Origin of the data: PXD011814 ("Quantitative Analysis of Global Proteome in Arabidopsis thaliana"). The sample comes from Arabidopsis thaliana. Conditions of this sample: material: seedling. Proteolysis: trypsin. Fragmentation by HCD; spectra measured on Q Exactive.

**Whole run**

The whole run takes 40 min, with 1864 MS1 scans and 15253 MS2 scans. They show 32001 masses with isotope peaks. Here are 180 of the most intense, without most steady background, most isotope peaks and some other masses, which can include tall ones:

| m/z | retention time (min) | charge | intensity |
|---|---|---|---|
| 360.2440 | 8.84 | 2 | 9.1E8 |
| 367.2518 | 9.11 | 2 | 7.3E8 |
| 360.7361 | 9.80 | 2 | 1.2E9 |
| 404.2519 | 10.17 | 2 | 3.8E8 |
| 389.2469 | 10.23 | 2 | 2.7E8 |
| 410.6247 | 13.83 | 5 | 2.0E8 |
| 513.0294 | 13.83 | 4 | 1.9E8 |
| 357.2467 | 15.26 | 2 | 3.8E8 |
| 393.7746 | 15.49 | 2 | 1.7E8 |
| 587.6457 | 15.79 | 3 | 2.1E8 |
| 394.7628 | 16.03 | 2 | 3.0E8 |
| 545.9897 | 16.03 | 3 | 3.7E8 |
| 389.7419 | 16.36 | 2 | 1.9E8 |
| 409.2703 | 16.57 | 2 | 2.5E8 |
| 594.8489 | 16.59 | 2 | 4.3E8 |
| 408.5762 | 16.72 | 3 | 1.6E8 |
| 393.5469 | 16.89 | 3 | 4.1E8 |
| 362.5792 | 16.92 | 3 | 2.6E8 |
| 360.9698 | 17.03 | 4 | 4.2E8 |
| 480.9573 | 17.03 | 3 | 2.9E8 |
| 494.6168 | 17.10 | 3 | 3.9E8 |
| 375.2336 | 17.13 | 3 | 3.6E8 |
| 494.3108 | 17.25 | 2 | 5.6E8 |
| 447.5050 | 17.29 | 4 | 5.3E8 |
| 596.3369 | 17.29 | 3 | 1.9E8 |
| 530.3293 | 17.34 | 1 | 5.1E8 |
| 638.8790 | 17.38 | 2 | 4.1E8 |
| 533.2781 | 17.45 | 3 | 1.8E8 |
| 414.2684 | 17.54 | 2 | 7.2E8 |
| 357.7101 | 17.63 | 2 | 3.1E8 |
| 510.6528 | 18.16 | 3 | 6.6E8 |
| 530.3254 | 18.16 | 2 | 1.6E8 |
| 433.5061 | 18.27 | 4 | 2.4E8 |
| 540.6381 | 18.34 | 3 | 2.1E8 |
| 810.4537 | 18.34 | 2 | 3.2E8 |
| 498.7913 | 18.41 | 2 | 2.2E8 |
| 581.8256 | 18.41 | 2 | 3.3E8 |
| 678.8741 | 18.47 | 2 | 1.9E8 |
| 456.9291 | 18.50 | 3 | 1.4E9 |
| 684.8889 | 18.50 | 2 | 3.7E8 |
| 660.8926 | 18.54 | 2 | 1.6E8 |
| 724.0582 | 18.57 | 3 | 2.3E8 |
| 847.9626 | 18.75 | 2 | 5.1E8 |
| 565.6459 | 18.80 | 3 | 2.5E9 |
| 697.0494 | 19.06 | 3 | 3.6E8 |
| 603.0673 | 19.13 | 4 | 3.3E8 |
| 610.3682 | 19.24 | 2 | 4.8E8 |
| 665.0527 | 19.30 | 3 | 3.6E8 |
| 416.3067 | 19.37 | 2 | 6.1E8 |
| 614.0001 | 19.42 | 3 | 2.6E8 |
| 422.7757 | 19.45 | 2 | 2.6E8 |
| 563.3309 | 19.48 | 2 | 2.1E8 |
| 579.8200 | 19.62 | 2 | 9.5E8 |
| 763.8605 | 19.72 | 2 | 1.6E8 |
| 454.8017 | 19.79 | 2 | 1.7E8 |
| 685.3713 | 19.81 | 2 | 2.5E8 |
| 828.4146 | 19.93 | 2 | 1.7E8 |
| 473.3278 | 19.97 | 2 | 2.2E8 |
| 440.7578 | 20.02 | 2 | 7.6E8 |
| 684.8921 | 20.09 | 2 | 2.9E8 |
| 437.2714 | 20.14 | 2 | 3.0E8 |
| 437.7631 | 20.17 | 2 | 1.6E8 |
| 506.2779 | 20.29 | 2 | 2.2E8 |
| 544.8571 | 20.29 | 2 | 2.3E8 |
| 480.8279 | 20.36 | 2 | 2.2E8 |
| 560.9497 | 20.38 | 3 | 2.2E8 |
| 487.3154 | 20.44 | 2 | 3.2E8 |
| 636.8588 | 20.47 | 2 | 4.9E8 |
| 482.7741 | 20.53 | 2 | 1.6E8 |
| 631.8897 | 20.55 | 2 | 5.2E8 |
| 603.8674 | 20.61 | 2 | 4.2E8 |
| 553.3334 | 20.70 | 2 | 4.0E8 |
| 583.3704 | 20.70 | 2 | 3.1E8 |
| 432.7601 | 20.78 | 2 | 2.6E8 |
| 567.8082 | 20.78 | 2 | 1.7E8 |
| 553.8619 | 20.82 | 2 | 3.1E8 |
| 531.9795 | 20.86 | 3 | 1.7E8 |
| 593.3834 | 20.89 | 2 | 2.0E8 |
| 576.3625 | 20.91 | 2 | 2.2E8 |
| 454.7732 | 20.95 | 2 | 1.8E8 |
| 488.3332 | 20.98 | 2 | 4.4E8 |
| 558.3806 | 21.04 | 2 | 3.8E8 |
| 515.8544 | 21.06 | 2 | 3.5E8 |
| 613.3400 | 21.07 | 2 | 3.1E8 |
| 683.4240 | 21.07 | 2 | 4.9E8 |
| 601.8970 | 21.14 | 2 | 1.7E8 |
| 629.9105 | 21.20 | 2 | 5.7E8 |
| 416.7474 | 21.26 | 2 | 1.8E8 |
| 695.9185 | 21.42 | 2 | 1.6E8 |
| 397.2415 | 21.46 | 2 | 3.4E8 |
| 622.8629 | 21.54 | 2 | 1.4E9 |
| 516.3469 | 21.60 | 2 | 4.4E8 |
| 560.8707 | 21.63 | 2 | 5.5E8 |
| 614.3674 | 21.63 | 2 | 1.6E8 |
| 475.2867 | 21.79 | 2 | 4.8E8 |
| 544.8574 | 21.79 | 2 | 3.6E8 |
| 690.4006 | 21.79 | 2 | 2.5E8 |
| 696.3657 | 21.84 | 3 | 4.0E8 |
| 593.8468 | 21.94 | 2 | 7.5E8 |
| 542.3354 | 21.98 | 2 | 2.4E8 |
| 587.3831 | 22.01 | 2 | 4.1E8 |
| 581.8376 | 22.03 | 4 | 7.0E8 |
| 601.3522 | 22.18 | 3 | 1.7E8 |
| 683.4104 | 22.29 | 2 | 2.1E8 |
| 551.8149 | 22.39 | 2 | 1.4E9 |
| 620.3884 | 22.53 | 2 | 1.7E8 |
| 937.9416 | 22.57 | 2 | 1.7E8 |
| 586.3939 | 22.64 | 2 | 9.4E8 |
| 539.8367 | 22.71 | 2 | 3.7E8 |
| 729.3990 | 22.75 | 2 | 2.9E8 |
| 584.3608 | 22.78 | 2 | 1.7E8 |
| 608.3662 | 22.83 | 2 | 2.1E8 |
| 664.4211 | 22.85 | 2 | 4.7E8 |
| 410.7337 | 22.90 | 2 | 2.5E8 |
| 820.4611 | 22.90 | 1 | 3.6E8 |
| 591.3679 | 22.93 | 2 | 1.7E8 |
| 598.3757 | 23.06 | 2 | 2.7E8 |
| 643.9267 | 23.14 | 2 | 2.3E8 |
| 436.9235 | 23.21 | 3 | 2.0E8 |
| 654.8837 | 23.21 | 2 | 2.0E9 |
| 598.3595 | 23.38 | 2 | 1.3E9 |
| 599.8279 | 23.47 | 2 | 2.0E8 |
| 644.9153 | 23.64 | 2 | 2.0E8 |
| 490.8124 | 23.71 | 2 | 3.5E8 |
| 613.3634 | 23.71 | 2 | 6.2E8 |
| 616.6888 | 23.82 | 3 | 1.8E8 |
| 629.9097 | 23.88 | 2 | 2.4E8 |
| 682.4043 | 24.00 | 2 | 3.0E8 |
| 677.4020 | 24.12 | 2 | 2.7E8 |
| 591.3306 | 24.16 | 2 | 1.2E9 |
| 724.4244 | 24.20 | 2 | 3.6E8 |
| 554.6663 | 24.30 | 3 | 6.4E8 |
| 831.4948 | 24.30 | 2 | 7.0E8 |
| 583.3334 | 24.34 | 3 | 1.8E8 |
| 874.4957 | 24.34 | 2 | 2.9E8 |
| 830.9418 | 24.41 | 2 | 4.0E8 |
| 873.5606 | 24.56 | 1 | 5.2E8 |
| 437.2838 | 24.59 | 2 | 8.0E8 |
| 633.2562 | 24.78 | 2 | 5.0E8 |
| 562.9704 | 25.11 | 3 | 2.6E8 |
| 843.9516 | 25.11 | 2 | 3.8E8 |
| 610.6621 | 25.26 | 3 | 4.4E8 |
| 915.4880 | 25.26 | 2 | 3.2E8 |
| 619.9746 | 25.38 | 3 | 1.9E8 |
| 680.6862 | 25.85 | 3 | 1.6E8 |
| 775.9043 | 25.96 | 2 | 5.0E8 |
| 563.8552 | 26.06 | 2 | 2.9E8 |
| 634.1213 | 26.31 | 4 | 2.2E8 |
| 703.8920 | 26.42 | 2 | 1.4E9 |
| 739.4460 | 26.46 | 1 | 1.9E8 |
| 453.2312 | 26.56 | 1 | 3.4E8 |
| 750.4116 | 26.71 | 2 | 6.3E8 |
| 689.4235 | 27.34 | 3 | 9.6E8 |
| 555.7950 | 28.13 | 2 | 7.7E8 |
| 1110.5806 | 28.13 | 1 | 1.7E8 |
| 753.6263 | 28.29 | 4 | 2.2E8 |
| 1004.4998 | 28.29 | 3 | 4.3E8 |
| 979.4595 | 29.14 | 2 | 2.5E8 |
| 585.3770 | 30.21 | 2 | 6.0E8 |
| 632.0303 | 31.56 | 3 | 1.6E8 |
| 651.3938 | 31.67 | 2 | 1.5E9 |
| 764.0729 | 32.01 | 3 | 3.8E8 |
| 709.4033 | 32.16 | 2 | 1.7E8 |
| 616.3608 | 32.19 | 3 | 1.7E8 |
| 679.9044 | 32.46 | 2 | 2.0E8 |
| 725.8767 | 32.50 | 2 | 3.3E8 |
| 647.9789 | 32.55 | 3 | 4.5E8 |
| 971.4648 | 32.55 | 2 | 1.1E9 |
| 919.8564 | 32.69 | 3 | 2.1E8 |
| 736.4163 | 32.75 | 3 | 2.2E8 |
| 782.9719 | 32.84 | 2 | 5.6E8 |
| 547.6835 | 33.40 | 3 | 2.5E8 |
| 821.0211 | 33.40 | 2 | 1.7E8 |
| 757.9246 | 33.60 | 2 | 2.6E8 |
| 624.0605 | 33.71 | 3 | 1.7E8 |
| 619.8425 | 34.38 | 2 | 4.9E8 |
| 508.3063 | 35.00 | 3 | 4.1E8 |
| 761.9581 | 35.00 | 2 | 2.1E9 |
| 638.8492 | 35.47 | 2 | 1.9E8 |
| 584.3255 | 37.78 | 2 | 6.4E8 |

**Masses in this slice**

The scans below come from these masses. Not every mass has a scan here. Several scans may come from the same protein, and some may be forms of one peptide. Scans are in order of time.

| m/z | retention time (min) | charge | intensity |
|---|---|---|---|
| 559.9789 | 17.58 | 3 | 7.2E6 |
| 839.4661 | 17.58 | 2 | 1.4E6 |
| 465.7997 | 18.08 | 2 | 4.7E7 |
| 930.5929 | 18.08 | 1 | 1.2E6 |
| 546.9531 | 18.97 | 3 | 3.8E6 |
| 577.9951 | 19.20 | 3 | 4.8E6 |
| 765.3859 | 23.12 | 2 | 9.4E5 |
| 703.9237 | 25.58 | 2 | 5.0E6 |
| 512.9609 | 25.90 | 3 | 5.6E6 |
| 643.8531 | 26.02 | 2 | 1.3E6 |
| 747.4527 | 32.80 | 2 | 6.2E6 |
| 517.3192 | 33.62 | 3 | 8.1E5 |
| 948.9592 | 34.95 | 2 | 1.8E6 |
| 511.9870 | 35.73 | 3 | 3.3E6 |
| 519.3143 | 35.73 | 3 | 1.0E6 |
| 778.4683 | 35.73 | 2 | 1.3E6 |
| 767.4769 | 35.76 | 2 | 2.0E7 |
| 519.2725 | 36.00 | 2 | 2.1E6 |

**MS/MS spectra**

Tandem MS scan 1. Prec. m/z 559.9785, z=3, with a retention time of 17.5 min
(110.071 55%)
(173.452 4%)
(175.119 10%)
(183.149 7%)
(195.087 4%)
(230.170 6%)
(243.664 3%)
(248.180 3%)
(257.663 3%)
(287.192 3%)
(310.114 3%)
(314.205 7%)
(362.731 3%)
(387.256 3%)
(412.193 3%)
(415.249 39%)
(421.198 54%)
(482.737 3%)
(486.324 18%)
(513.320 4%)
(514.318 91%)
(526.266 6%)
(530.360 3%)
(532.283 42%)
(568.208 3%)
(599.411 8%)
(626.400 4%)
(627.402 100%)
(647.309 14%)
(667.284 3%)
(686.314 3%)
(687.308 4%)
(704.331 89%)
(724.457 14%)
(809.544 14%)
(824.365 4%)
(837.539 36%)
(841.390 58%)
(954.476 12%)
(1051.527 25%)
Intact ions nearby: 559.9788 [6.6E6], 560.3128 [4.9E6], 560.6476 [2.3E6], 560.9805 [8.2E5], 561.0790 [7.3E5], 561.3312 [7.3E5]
Possible peptides:
1) [+229.1629]-GQVLPIHGDGSNVR (confidence 99%)
Peaks accounted for:
m/z 110.071: imm(H)
m/z 175.119: y1
m/z 195.087: HG internal
m/z 230.170: cleaved tag
m/z 287.192: b1
m/z 310.114: HGD internal
m/z 387.256: a2
m/z 412.193: y8-18^2+
m/z 415.249: b2
m/z 421.198: y8^2+
m/z 486.324: a3
m/z 514.318: b3
m/z 526.266: y10^2+
m/z 532.283: y5
m/z 599.411: a4
m/z 627.402: b4
m/z 647.309: y6
m/z 686.314: y7-18
m/z 687.308: y7-17
m/z 704.331: y7
m/z 724.457: b5
m/z 809.544: a6
m/z 824.365: y8-17
m/z 837.539: b6
m/z 841.390: y8
m/z 954.476: y9
m/z 1051.527: y10

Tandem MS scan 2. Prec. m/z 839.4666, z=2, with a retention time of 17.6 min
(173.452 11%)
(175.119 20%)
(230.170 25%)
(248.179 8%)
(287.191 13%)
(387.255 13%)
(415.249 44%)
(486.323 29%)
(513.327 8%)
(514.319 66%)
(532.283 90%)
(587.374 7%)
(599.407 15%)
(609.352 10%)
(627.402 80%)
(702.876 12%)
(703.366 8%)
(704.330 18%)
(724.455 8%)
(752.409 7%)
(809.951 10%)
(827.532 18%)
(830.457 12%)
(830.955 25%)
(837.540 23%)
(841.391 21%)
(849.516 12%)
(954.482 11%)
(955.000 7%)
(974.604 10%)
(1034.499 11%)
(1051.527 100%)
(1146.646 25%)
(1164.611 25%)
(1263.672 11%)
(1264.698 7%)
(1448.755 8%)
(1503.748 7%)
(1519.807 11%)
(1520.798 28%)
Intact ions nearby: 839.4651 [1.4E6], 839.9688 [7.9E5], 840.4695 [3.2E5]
The same neutral mass as scan 1, at another charge and at about the same time. Shared peaks include scan 1's b5, b6, y1, y5, y7, y8, y9 and y10.
Possible peptides:
1) [+229.1629]-GQVLPIHGDGSNVR (confidence 99%)
Peaks accounted for:
m/z 175.119: y1
m/z 230.170: cleaved tag
m/z 287.191: b1
m/z 387.255: a2
m/z 415.249: b2
m/z 486.323: a3
m/z 514.319: b3
m/z 532.283: y5
m/z 599.407: a4
m/z 627.402: b4
m/z 702.876: b12^2+
m/z 704.330: y7
m/z 724.455: b5
m/z 752.409: b13^2+
m/z 830.457: precursor-18^2+
m/z 830.955: precursor-17^2+
m/z 837.540: b6
m/z 841.391: y8
m/z 954.482: y9
m/z 974.604: b7
m/z 1034.499: y10-17
m/z 1051.527: y10
m/z 1146.646: b9
m/z 1164.611: y11
m/z 1263.672: y12

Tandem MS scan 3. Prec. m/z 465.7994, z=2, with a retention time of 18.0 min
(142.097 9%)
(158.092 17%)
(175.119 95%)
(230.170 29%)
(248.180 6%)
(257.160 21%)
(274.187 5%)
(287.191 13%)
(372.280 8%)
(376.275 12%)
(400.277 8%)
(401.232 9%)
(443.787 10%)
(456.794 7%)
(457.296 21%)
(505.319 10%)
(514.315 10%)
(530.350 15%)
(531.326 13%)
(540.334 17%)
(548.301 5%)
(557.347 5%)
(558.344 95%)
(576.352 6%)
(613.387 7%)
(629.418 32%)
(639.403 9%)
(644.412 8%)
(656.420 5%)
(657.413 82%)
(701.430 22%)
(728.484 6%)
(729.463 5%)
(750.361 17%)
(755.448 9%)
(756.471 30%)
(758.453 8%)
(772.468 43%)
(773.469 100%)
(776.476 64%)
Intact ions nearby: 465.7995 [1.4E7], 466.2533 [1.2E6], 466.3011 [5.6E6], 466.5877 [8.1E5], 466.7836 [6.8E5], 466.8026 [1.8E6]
Possible peptides:
1) [+229.1629]-GLGTVVR (confidence 99%)
Peaks accounted for:
m/z 158.092: y1-17
m/z 175.119: y1
m/z 230.170: cleaved tag
m/z 257.160: y2-17
m/z 274.187: y2
m/z 287.191: b1
m/z 372.280: a2
m/z 400.277: b2
m/z 456.794: precursor-18^2+
m/z 457.296: b3
m/z 530.350: a4
m/z 531.326: y5
m/z 540.334: b4-18
m/z 558.344: b4
m/z 629.418: a5
m/z 639.403: b5-18
m/z 644.412: y6
m/z 657.413: b5

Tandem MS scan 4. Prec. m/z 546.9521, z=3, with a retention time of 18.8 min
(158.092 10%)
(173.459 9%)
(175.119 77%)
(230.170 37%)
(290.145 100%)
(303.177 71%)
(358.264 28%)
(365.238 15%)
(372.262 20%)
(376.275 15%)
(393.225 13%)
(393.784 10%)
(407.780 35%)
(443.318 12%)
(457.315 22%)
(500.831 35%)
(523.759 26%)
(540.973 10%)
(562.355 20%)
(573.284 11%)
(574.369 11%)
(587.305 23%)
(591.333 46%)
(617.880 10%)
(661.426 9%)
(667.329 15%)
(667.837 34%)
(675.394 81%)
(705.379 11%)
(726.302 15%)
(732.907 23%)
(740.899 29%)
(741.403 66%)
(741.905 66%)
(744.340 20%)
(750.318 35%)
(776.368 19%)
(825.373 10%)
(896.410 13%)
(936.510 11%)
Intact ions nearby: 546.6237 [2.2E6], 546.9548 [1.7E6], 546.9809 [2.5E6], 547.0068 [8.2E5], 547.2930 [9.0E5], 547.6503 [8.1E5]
Possible peptides:
1) [+229.1629]-FVDNRPFNDQR selected as M+2 (confidence 99%)
Peaks accounted for:
m/z 158.092: y1-17
m/z 175.119: y1
m/z 230.170: cleaved tag
m/z 303.177: y2
m/z 523.759: y8^2+
m/z 591.333: b3
m/z 667.837: b9^2+
m/z 705.379: b4
m/z 776.368: y6

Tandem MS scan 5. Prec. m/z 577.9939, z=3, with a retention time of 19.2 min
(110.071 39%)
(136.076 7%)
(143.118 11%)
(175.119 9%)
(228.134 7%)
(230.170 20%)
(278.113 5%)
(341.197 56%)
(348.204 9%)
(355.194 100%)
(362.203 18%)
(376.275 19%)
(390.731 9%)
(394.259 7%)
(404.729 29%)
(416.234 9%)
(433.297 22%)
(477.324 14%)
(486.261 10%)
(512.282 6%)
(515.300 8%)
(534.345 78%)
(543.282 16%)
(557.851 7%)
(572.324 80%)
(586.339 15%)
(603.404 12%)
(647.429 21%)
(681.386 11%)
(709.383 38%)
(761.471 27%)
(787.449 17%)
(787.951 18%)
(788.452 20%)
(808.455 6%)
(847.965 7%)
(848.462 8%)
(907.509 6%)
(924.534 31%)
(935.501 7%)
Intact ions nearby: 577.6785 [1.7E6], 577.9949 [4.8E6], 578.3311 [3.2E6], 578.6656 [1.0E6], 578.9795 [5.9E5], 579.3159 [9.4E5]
Possible peptides:
1) [+229.1629]-GEVGHVYNIGTK[+229.1629] (confidence 90%)
Peaks accounted for:
m/z 110.071: imm(H)
m/z 136.076: imm(Y)
m/z 228.134: NI internal
m/z 230.170: cleaved tag
m/z 278.113: YN internal
m/z 355.194: b5^2+
m/z 376.275: y1
m/z 404.729: b6^2+
m/z 416.234: b2
m/z 477.324: y2
m/z 486.261: b7^2+
m/z 515.300: b3
m/z 534.345: y3
m/z 543.282: b8^2+
m/z 572.324: b4
m/z 647.429: y4
m/z 681.386: a5
m/z 709.383: b5
m/z 761.471: y5
m/z 808.455: b6
m/z 907.509: y6-17
m/z 924.534: y6

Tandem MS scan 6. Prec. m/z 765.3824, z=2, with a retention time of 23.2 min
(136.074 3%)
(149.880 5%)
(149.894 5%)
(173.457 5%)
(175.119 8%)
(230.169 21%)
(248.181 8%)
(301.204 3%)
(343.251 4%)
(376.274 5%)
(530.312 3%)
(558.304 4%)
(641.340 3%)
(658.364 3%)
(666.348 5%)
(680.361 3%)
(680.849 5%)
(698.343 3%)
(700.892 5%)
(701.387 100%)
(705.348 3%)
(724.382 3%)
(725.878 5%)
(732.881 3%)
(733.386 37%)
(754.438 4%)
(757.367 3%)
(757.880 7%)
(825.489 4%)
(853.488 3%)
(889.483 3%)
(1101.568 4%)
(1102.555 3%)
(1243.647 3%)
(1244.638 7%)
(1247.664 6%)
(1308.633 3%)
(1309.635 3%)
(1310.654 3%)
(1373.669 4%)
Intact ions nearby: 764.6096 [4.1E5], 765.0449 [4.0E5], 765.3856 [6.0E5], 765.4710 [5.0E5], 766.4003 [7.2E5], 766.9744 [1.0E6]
Possible peptides:
1) [+229.1629]-AGAEM[+15.9949]LVM[+15.9949]AYGR (confidence 90%)
Peaks accounted for:
m/z 136.074: imm(Y)
m/z 175.119: y1
m/z 230.169: cleaved tag
m/z 301.204: b1
m/z 530.312: a4
m/z 558.304: b4
m/z 705.348: b5
m/z 733.386: precursor-64^2+

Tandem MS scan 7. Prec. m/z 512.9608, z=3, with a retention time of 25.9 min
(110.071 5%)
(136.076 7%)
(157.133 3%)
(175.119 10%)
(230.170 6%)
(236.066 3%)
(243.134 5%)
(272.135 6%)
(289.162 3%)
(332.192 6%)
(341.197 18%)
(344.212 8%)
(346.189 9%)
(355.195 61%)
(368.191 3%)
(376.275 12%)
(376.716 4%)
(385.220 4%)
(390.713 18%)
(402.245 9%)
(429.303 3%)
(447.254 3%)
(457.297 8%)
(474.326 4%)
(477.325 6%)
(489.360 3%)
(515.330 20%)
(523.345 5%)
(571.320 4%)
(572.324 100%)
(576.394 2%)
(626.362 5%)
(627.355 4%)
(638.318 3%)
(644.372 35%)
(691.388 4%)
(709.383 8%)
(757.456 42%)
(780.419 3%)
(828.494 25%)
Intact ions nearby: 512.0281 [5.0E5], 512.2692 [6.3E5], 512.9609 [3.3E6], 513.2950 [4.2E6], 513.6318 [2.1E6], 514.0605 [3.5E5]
Possible peptides:
1) [+229.1629]-NIDHALEILNR (confidence 99%)
Peaks accounted for:
m/z 110.071: imm(H)
m/z 175.119: y1
m/z 230.170: cleaved tag
m/z 243.134: LE internal
m/z 272.135: y2-17
m/z 289.162: y2
m/z 344.212: b1
m/z 346.189: b4-18^2+
m/z 355.195: b4^2+
m/z 385.220: y3-17
m/z 390.713: b5^2+
m/z 402.245: y3
m/z 429.303: a2
m/z 447.254: b6^2+
m/z 457.297: b2
m/z 515.330: y4
m/z 572.324: b3
m/z 626.362: y5-18
m/z 644.372: y5
m/z 709.383: b4
m/z 757.456: y6
m/z 780.419: b5
m/z 828.494: y7

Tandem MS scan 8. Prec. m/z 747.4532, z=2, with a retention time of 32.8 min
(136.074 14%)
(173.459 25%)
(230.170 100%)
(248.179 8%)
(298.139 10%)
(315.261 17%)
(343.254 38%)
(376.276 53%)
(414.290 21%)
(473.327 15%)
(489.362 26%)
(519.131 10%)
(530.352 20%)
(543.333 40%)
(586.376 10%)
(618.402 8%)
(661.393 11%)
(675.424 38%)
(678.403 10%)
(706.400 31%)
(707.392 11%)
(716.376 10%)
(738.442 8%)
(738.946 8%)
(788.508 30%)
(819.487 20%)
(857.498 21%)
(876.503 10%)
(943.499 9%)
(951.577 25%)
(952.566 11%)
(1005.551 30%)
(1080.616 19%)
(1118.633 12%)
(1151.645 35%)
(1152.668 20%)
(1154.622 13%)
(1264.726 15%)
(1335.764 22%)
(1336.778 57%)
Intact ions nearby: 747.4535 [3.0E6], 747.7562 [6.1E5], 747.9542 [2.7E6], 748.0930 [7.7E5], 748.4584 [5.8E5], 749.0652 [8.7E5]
Possible peptides:
1) [+229.1629]-LAEYLGELK[+229.1629] (confidence 99%)
Peaks accounted for:
m/z 136.074: imm(Y)
m/z 230.170: cleaved tag
m/z 315.261: a1
m/z 343.254: b1
m/z 376.276: y1
m/z 414.290: b2
m/z 489.362: y2
m/z 543.333: b3
m/z 618.402: y3
m/z 675.424: y4
m/z 678.403: a4
m/z 706.400: b4
m/z 738.442: precursor-18^2+
m/z 738.946: precursor-17^2+
m/z 788.508: y5
m/z 819.487: b5
m/z 876.503: b6
m/z 951.577: y6
m/z 1005.551: b7
m/z 1080.616: y7
m/z 1118.633: b8
m/z 1151.645: y8

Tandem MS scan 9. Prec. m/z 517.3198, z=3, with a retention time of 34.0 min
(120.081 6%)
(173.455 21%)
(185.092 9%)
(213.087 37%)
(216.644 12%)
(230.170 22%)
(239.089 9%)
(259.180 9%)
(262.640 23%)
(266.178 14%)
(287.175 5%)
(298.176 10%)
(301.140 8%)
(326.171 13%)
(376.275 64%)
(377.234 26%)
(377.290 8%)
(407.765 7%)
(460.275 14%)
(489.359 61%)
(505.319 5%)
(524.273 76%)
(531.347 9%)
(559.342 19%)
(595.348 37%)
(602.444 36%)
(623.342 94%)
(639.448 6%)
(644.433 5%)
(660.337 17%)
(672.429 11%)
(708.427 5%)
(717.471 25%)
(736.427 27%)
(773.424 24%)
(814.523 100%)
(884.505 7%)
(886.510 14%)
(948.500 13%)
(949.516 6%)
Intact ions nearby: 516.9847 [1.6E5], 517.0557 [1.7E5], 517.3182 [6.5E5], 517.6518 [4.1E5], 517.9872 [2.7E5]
Possible peptides:
1) [+229.1629]-FM[+15.9949]VIPDILK[+229.1629] (confidence 99%)
Peaks accounted for:
m/z 120.081: imm(F)
m/z 185.092: PD-28 internal
m/z 213.087: PD internal
m/z 230.170: cleaved tag
m/z 326.171: IPD internal
m/z 376.275: y1
m/z 377.234: b1
m/z 407.765: y5^2+
m/z 460.275: b2-64
m/z 489.359: y2
m/z 524.273: b2
m/z 559.342: b3-64
m/z 595.348: a3
m/z 602.444: y3
m/z 623.342: b3
m/z 672.429: b4-64
m/z 708.427: a4
m/z 717.471: y4
m/z 736.427: b4
m/z 814.523: y5
m/z 884.505: b6-64
m/z 948.500: b6

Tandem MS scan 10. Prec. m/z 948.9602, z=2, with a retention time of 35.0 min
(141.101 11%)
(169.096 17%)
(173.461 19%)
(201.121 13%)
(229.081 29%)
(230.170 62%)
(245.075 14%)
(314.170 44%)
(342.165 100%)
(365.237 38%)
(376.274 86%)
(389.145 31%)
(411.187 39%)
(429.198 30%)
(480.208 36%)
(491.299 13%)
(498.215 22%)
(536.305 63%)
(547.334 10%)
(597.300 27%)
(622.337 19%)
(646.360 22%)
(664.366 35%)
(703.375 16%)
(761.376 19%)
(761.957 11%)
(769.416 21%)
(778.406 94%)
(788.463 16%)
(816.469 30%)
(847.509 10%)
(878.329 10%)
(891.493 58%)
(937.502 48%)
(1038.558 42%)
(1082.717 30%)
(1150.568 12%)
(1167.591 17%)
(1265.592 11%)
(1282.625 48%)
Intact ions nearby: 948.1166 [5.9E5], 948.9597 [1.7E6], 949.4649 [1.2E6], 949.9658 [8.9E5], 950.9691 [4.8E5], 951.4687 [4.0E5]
Possible peptides:
1) [+42.0106]-ADLSSVDEFLNQC[+57.0215]K[+229.1629] (confidence 99%)
Peaks accounted for:
m/z 201.121: LS internal
m/z 229.081: b2
m/z 230.170: cleaved tag
m/z 245.075: DE internal
m/z 314.170: a3
m/z 342.165: b3
m/z 376.274: y1
m/z 411.187: b4-18
m/z 429.198: b4
m/z 498.215: b5-18
m/z 536.305: y2
m/z 664.366: y3
m/z 761.376: y4-17
m/z 778.406: y4
m/z 891.493: y5
m/z 1038.558: y6
m/z 1150.568: y7-17
m/z 1167.591: y7
m/z 1265.592: y8-17
m/z 1282.625: y8

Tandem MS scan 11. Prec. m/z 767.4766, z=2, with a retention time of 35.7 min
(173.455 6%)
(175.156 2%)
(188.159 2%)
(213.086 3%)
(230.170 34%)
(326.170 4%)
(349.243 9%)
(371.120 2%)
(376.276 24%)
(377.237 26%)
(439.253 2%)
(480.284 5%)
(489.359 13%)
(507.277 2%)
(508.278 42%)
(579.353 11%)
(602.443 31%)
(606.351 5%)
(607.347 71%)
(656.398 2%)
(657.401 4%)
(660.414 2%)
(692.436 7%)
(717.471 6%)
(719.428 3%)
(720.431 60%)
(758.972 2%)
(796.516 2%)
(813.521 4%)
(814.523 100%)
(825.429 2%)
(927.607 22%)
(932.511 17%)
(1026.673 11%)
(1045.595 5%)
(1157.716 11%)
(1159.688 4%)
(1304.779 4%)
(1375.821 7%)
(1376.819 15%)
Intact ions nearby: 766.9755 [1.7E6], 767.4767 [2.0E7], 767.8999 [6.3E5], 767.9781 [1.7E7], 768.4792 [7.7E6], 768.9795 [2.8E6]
Relative to scan 9, this peptide measures about 16.00 Da lighter. The peaks in common include scan 9's b1, y1, y2, y3, y4 and y5. Moved by the same mass: that scan's b2 to 508.278, b3 to 607.347, b4 to 720.431, b6 to 932.511.
Possible peptides:
1) [+229.1629]-FMVIPDILK[+229.1629] (confidence 99%)
Peaks accounted for:
m/z 213.086: PD internal
m/z 230.170: cleaved tag
m/z 326.170: IPD internal
m/z 349.243: a1
m/z 376.276: y1
m/z 377.237: b1
m/z 439.253: IPDI internal
m/z 480.284: a2
m/z 489.359: y2
m/z 508.278: b2
m/z 602.443: y3
m/z 607.347: b3
m/z 692.436: a4
m/z 717.471: y4
m/z 720.431: b4
m/z 796.516: y5-18
m/z 814.523: y5
m/z 927.607: y6
m/z 932.511: b6
m/z 1026.673: y7
m/z 1045.595: b7
m/z 1157.716: y8

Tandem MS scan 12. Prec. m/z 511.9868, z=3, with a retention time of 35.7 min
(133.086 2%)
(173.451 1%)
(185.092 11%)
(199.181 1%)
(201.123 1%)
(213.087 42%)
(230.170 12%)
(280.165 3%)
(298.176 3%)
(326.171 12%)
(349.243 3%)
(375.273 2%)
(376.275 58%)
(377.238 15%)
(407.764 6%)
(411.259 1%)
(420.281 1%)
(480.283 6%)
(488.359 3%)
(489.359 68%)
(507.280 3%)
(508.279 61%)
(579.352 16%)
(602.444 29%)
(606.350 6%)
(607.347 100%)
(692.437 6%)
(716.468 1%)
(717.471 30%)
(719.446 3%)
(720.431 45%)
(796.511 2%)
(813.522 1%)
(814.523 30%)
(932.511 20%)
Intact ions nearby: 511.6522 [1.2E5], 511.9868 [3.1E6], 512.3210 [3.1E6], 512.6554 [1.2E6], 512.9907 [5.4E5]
The same neutral mass as scan 11, in a different charge state and at about the same time. Shared peaks include that scan's b3, b4, b6, y1, y2, y3, y4 and y5.
Possible peptides:
1) [+229.1629]-FMVIPDILK[+229.1629] (confidence 99%)
Peaks accounted for:
m/z 185.092: PD-28 internal
m/z 213.087: PD internal
m/z 230.170: cleaved tag
m/z 326.171: IPD internal
m/z 349.243: a1
m/z 376.275: y1
m/z 377.238: b1
m/z 407.764: y5^2+
m/z 480.283: a2
m/z 489.359: y2
m/z 508.279: b2
m/z 602.444: y3
m/z 607.347: b3
m/z 692.437: a4
m/z 717.471: y4
m/z 720.431: b4
m/z 796.511: y5-18
m/z 814.523: y5
m/z 932.511: b6

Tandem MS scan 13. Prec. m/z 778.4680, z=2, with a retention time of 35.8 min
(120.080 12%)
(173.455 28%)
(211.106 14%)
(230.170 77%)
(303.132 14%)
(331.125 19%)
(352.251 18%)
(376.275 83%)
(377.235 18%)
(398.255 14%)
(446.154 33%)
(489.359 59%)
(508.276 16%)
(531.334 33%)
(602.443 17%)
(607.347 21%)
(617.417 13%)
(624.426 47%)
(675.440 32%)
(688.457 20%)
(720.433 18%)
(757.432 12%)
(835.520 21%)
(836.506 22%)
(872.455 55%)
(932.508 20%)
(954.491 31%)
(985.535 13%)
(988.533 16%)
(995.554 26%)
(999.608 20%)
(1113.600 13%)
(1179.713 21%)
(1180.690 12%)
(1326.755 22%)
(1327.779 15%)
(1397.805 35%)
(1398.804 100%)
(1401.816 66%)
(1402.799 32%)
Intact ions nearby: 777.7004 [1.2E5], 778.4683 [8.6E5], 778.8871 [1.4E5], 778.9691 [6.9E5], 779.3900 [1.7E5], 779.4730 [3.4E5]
Relative to scan 11, the neutral mass is about 21.98 Da heavier. Shared peaks include that scan's b1, b2, b3, b4, y1, y2 and y3. Shifted by that mass: that scan's b6 to 954.491, y5 to 836.506.
Possible peptides:
1) [+229.1629]-FMVIPDILK[+229.1629] with a sodium ion in place of a proton (+21.982 Da); the site is not settled (confidence 90%)
Peaks accounted for:
m/z 120.080: imm(F)
m/z 230.170: cleaved tag
m/z 376.275: y1
m/z 377.235: b1
m/z 489.359: y2
m/z 508.276: b2
m/z 602.443: y3
m/z 607.347: b3
m/z 720.433: b4
m/z 836.506: y5
m/z 954.491: b6

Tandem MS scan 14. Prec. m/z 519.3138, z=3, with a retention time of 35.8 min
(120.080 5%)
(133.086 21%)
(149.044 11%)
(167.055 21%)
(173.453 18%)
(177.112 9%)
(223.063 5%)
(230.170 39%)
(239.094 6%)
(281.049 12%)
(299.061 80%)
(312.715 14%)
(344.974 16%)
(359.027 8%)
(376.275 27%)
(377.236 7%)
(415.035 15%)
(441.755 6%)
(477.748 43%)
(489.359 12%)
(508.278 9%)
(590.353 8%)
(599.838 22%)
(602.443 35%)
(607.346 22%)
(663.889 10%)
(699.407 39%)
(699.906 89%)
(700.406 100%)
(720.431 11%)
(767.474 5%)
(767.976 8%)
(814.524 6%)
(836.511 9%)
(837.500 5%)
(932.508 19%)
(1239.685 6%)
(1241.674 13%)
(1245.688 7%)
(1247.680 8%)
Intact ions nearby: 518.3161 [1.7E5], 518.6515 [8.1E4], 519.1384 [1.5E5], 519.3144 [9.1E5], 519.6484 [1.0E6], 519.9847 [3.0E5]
Same neutral mass as scan 13, in a different charge state and at about the same time. Shared peaks include that scan's b1, b2, b3, b4, y1, y2, y3 and y5.
Possible peptides:
1) [+229.1629]-FMVIPDILK[+229.1629] + a sodium ion in place of a proton (+21.982 Da) (site open) (confidence 90%)
Peaks accounted for:
m/z 120.080: imm(F)
m/z 230.170: cleaved tag
m/z 376.275: y1
m/z 377.236: b1
m/z 489.359: y2
m/z 508.278: b2
m/z 590.353: y8^2+
m/z 602.443: y3
m/z 607.346: b3
m/z 720.431: b4
m/z 836.511: y5

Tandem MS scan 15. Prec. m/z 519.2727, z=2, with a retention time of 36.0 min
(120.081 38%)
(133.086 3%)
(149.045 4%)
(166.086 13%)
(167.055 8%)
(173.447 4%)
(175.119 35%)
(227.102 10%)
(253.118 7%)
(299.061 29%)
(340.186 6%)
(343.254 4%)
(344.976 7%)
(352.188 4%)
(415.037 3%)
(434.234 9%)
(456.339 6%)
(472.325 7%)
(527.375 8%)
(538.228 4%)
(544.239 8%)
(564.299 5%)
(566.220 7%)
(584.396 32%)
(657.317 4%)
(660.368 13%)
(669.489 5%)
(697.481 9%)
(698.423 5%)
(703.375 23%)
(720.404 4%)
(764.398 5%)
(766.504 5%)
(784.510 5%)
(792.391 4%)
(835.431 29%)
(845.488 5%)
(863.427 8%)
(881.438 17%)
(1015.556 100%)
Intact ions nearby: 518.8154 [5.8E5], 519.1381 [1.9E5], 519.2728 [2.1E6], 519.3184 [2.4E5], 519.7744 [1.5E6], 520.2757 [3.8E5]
Possible peptides: none found

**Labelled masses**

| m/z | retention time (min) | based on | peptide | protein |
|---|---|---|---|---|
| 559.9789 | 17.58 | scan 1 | [+229.1629]-GQVLPIHGDGSNVR | RHM1 |
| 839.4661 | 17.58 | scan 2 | [+229.1629]-GQVLPIHGDGSNVR | RHM1 |
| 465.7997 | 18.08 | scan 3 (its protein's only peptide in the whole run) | [+229.1629]-GLGTVVR | TSN2 (rests on one peptide) |
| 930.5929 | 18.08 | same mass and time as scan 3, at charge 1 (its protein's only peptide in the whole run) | [+229.1629]-GLGTVVR | TSN2 (rests on one peptide) |
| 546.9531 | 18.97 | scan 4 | [+229.1629]-FVDNRPFNDQR selected as M+2 | RHM1 |
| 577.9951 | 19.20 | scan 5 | [+229.1629]-GEVGHVYNIGTK[+229.1629] | RHM1 |
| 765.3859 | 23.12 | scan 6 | [+229.1629]-AGAEM[+15.9949]LVM[+15.9949]AYGR | RHM1 (or a close relative) |
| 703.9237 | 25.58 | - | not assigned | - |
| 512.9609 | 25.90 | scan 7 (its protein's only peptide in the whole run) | [+229.1629]-NIDHALEILNR | Uncharacterized protein T22P11_180 (Q9LZ43) (rests on one peptide) |
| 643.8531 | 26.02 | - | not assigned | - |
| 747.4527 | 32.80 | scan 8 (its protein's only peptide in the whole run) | [+229.1629]-LAEYLGELK[+229.1629] | hypothetical protein (A0A178WFR4) (rests on one peptide) |
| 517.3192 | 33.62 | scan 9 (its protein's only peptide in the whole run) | [+229.1629]-FM[+15.9949]VIPDILK[+229.1629] | SMD3B (rests on one peptide) |
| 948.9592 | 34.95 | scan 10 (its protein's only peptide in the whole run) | [+42.0106]-ADLSSVDEFLNQC[+57.0215]K[+229.1629] | MMT1 (rests on one peptide) |
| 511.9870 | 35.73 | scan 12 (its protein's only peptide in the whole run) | [+229.1629]-FMVIPDILK[+229.1629] | SMD3B (rests on one peptide) |
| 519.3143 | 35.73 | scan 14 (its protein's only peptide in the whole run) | [+229.1629]-FMVIPDILK[+229.1629], carrying a sodium ion in place of a proton (+21.982 Da) at an undetermined site | SMD3B (rests on one peptide) |
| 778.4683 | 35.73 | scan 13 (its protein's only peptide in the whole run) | [+229.1629]-FMVIPDILK[+229.1629] with a sodium ion in place of a proton (+21.982 Da) (unlocalised) | SMD3B (rests on one peptide) |
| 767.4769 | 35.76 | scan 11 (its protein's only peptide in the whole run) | [+229.1629]-FMVIPDILK[+229.1629] | SMD3B (rests on one peptide) |
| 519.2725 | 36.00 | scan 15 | not assigned | - |

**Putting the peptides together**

- Scans 1, 2, 4, 5 and 6: 4 peptides of Trifunctional UDP-glucose 4,6-dehydratase/UDP-4-keto-6-deoxy-D-glucose 3,5-epimerase/UDP-4-keto-L-rhamnose-reductase RHM1 (RHM1, Q9SYM5). These scans cover residues 164-175, 210-223, 242-253 and 279-289 of its 669 residues. 1 of the peptides could also come from a close relative.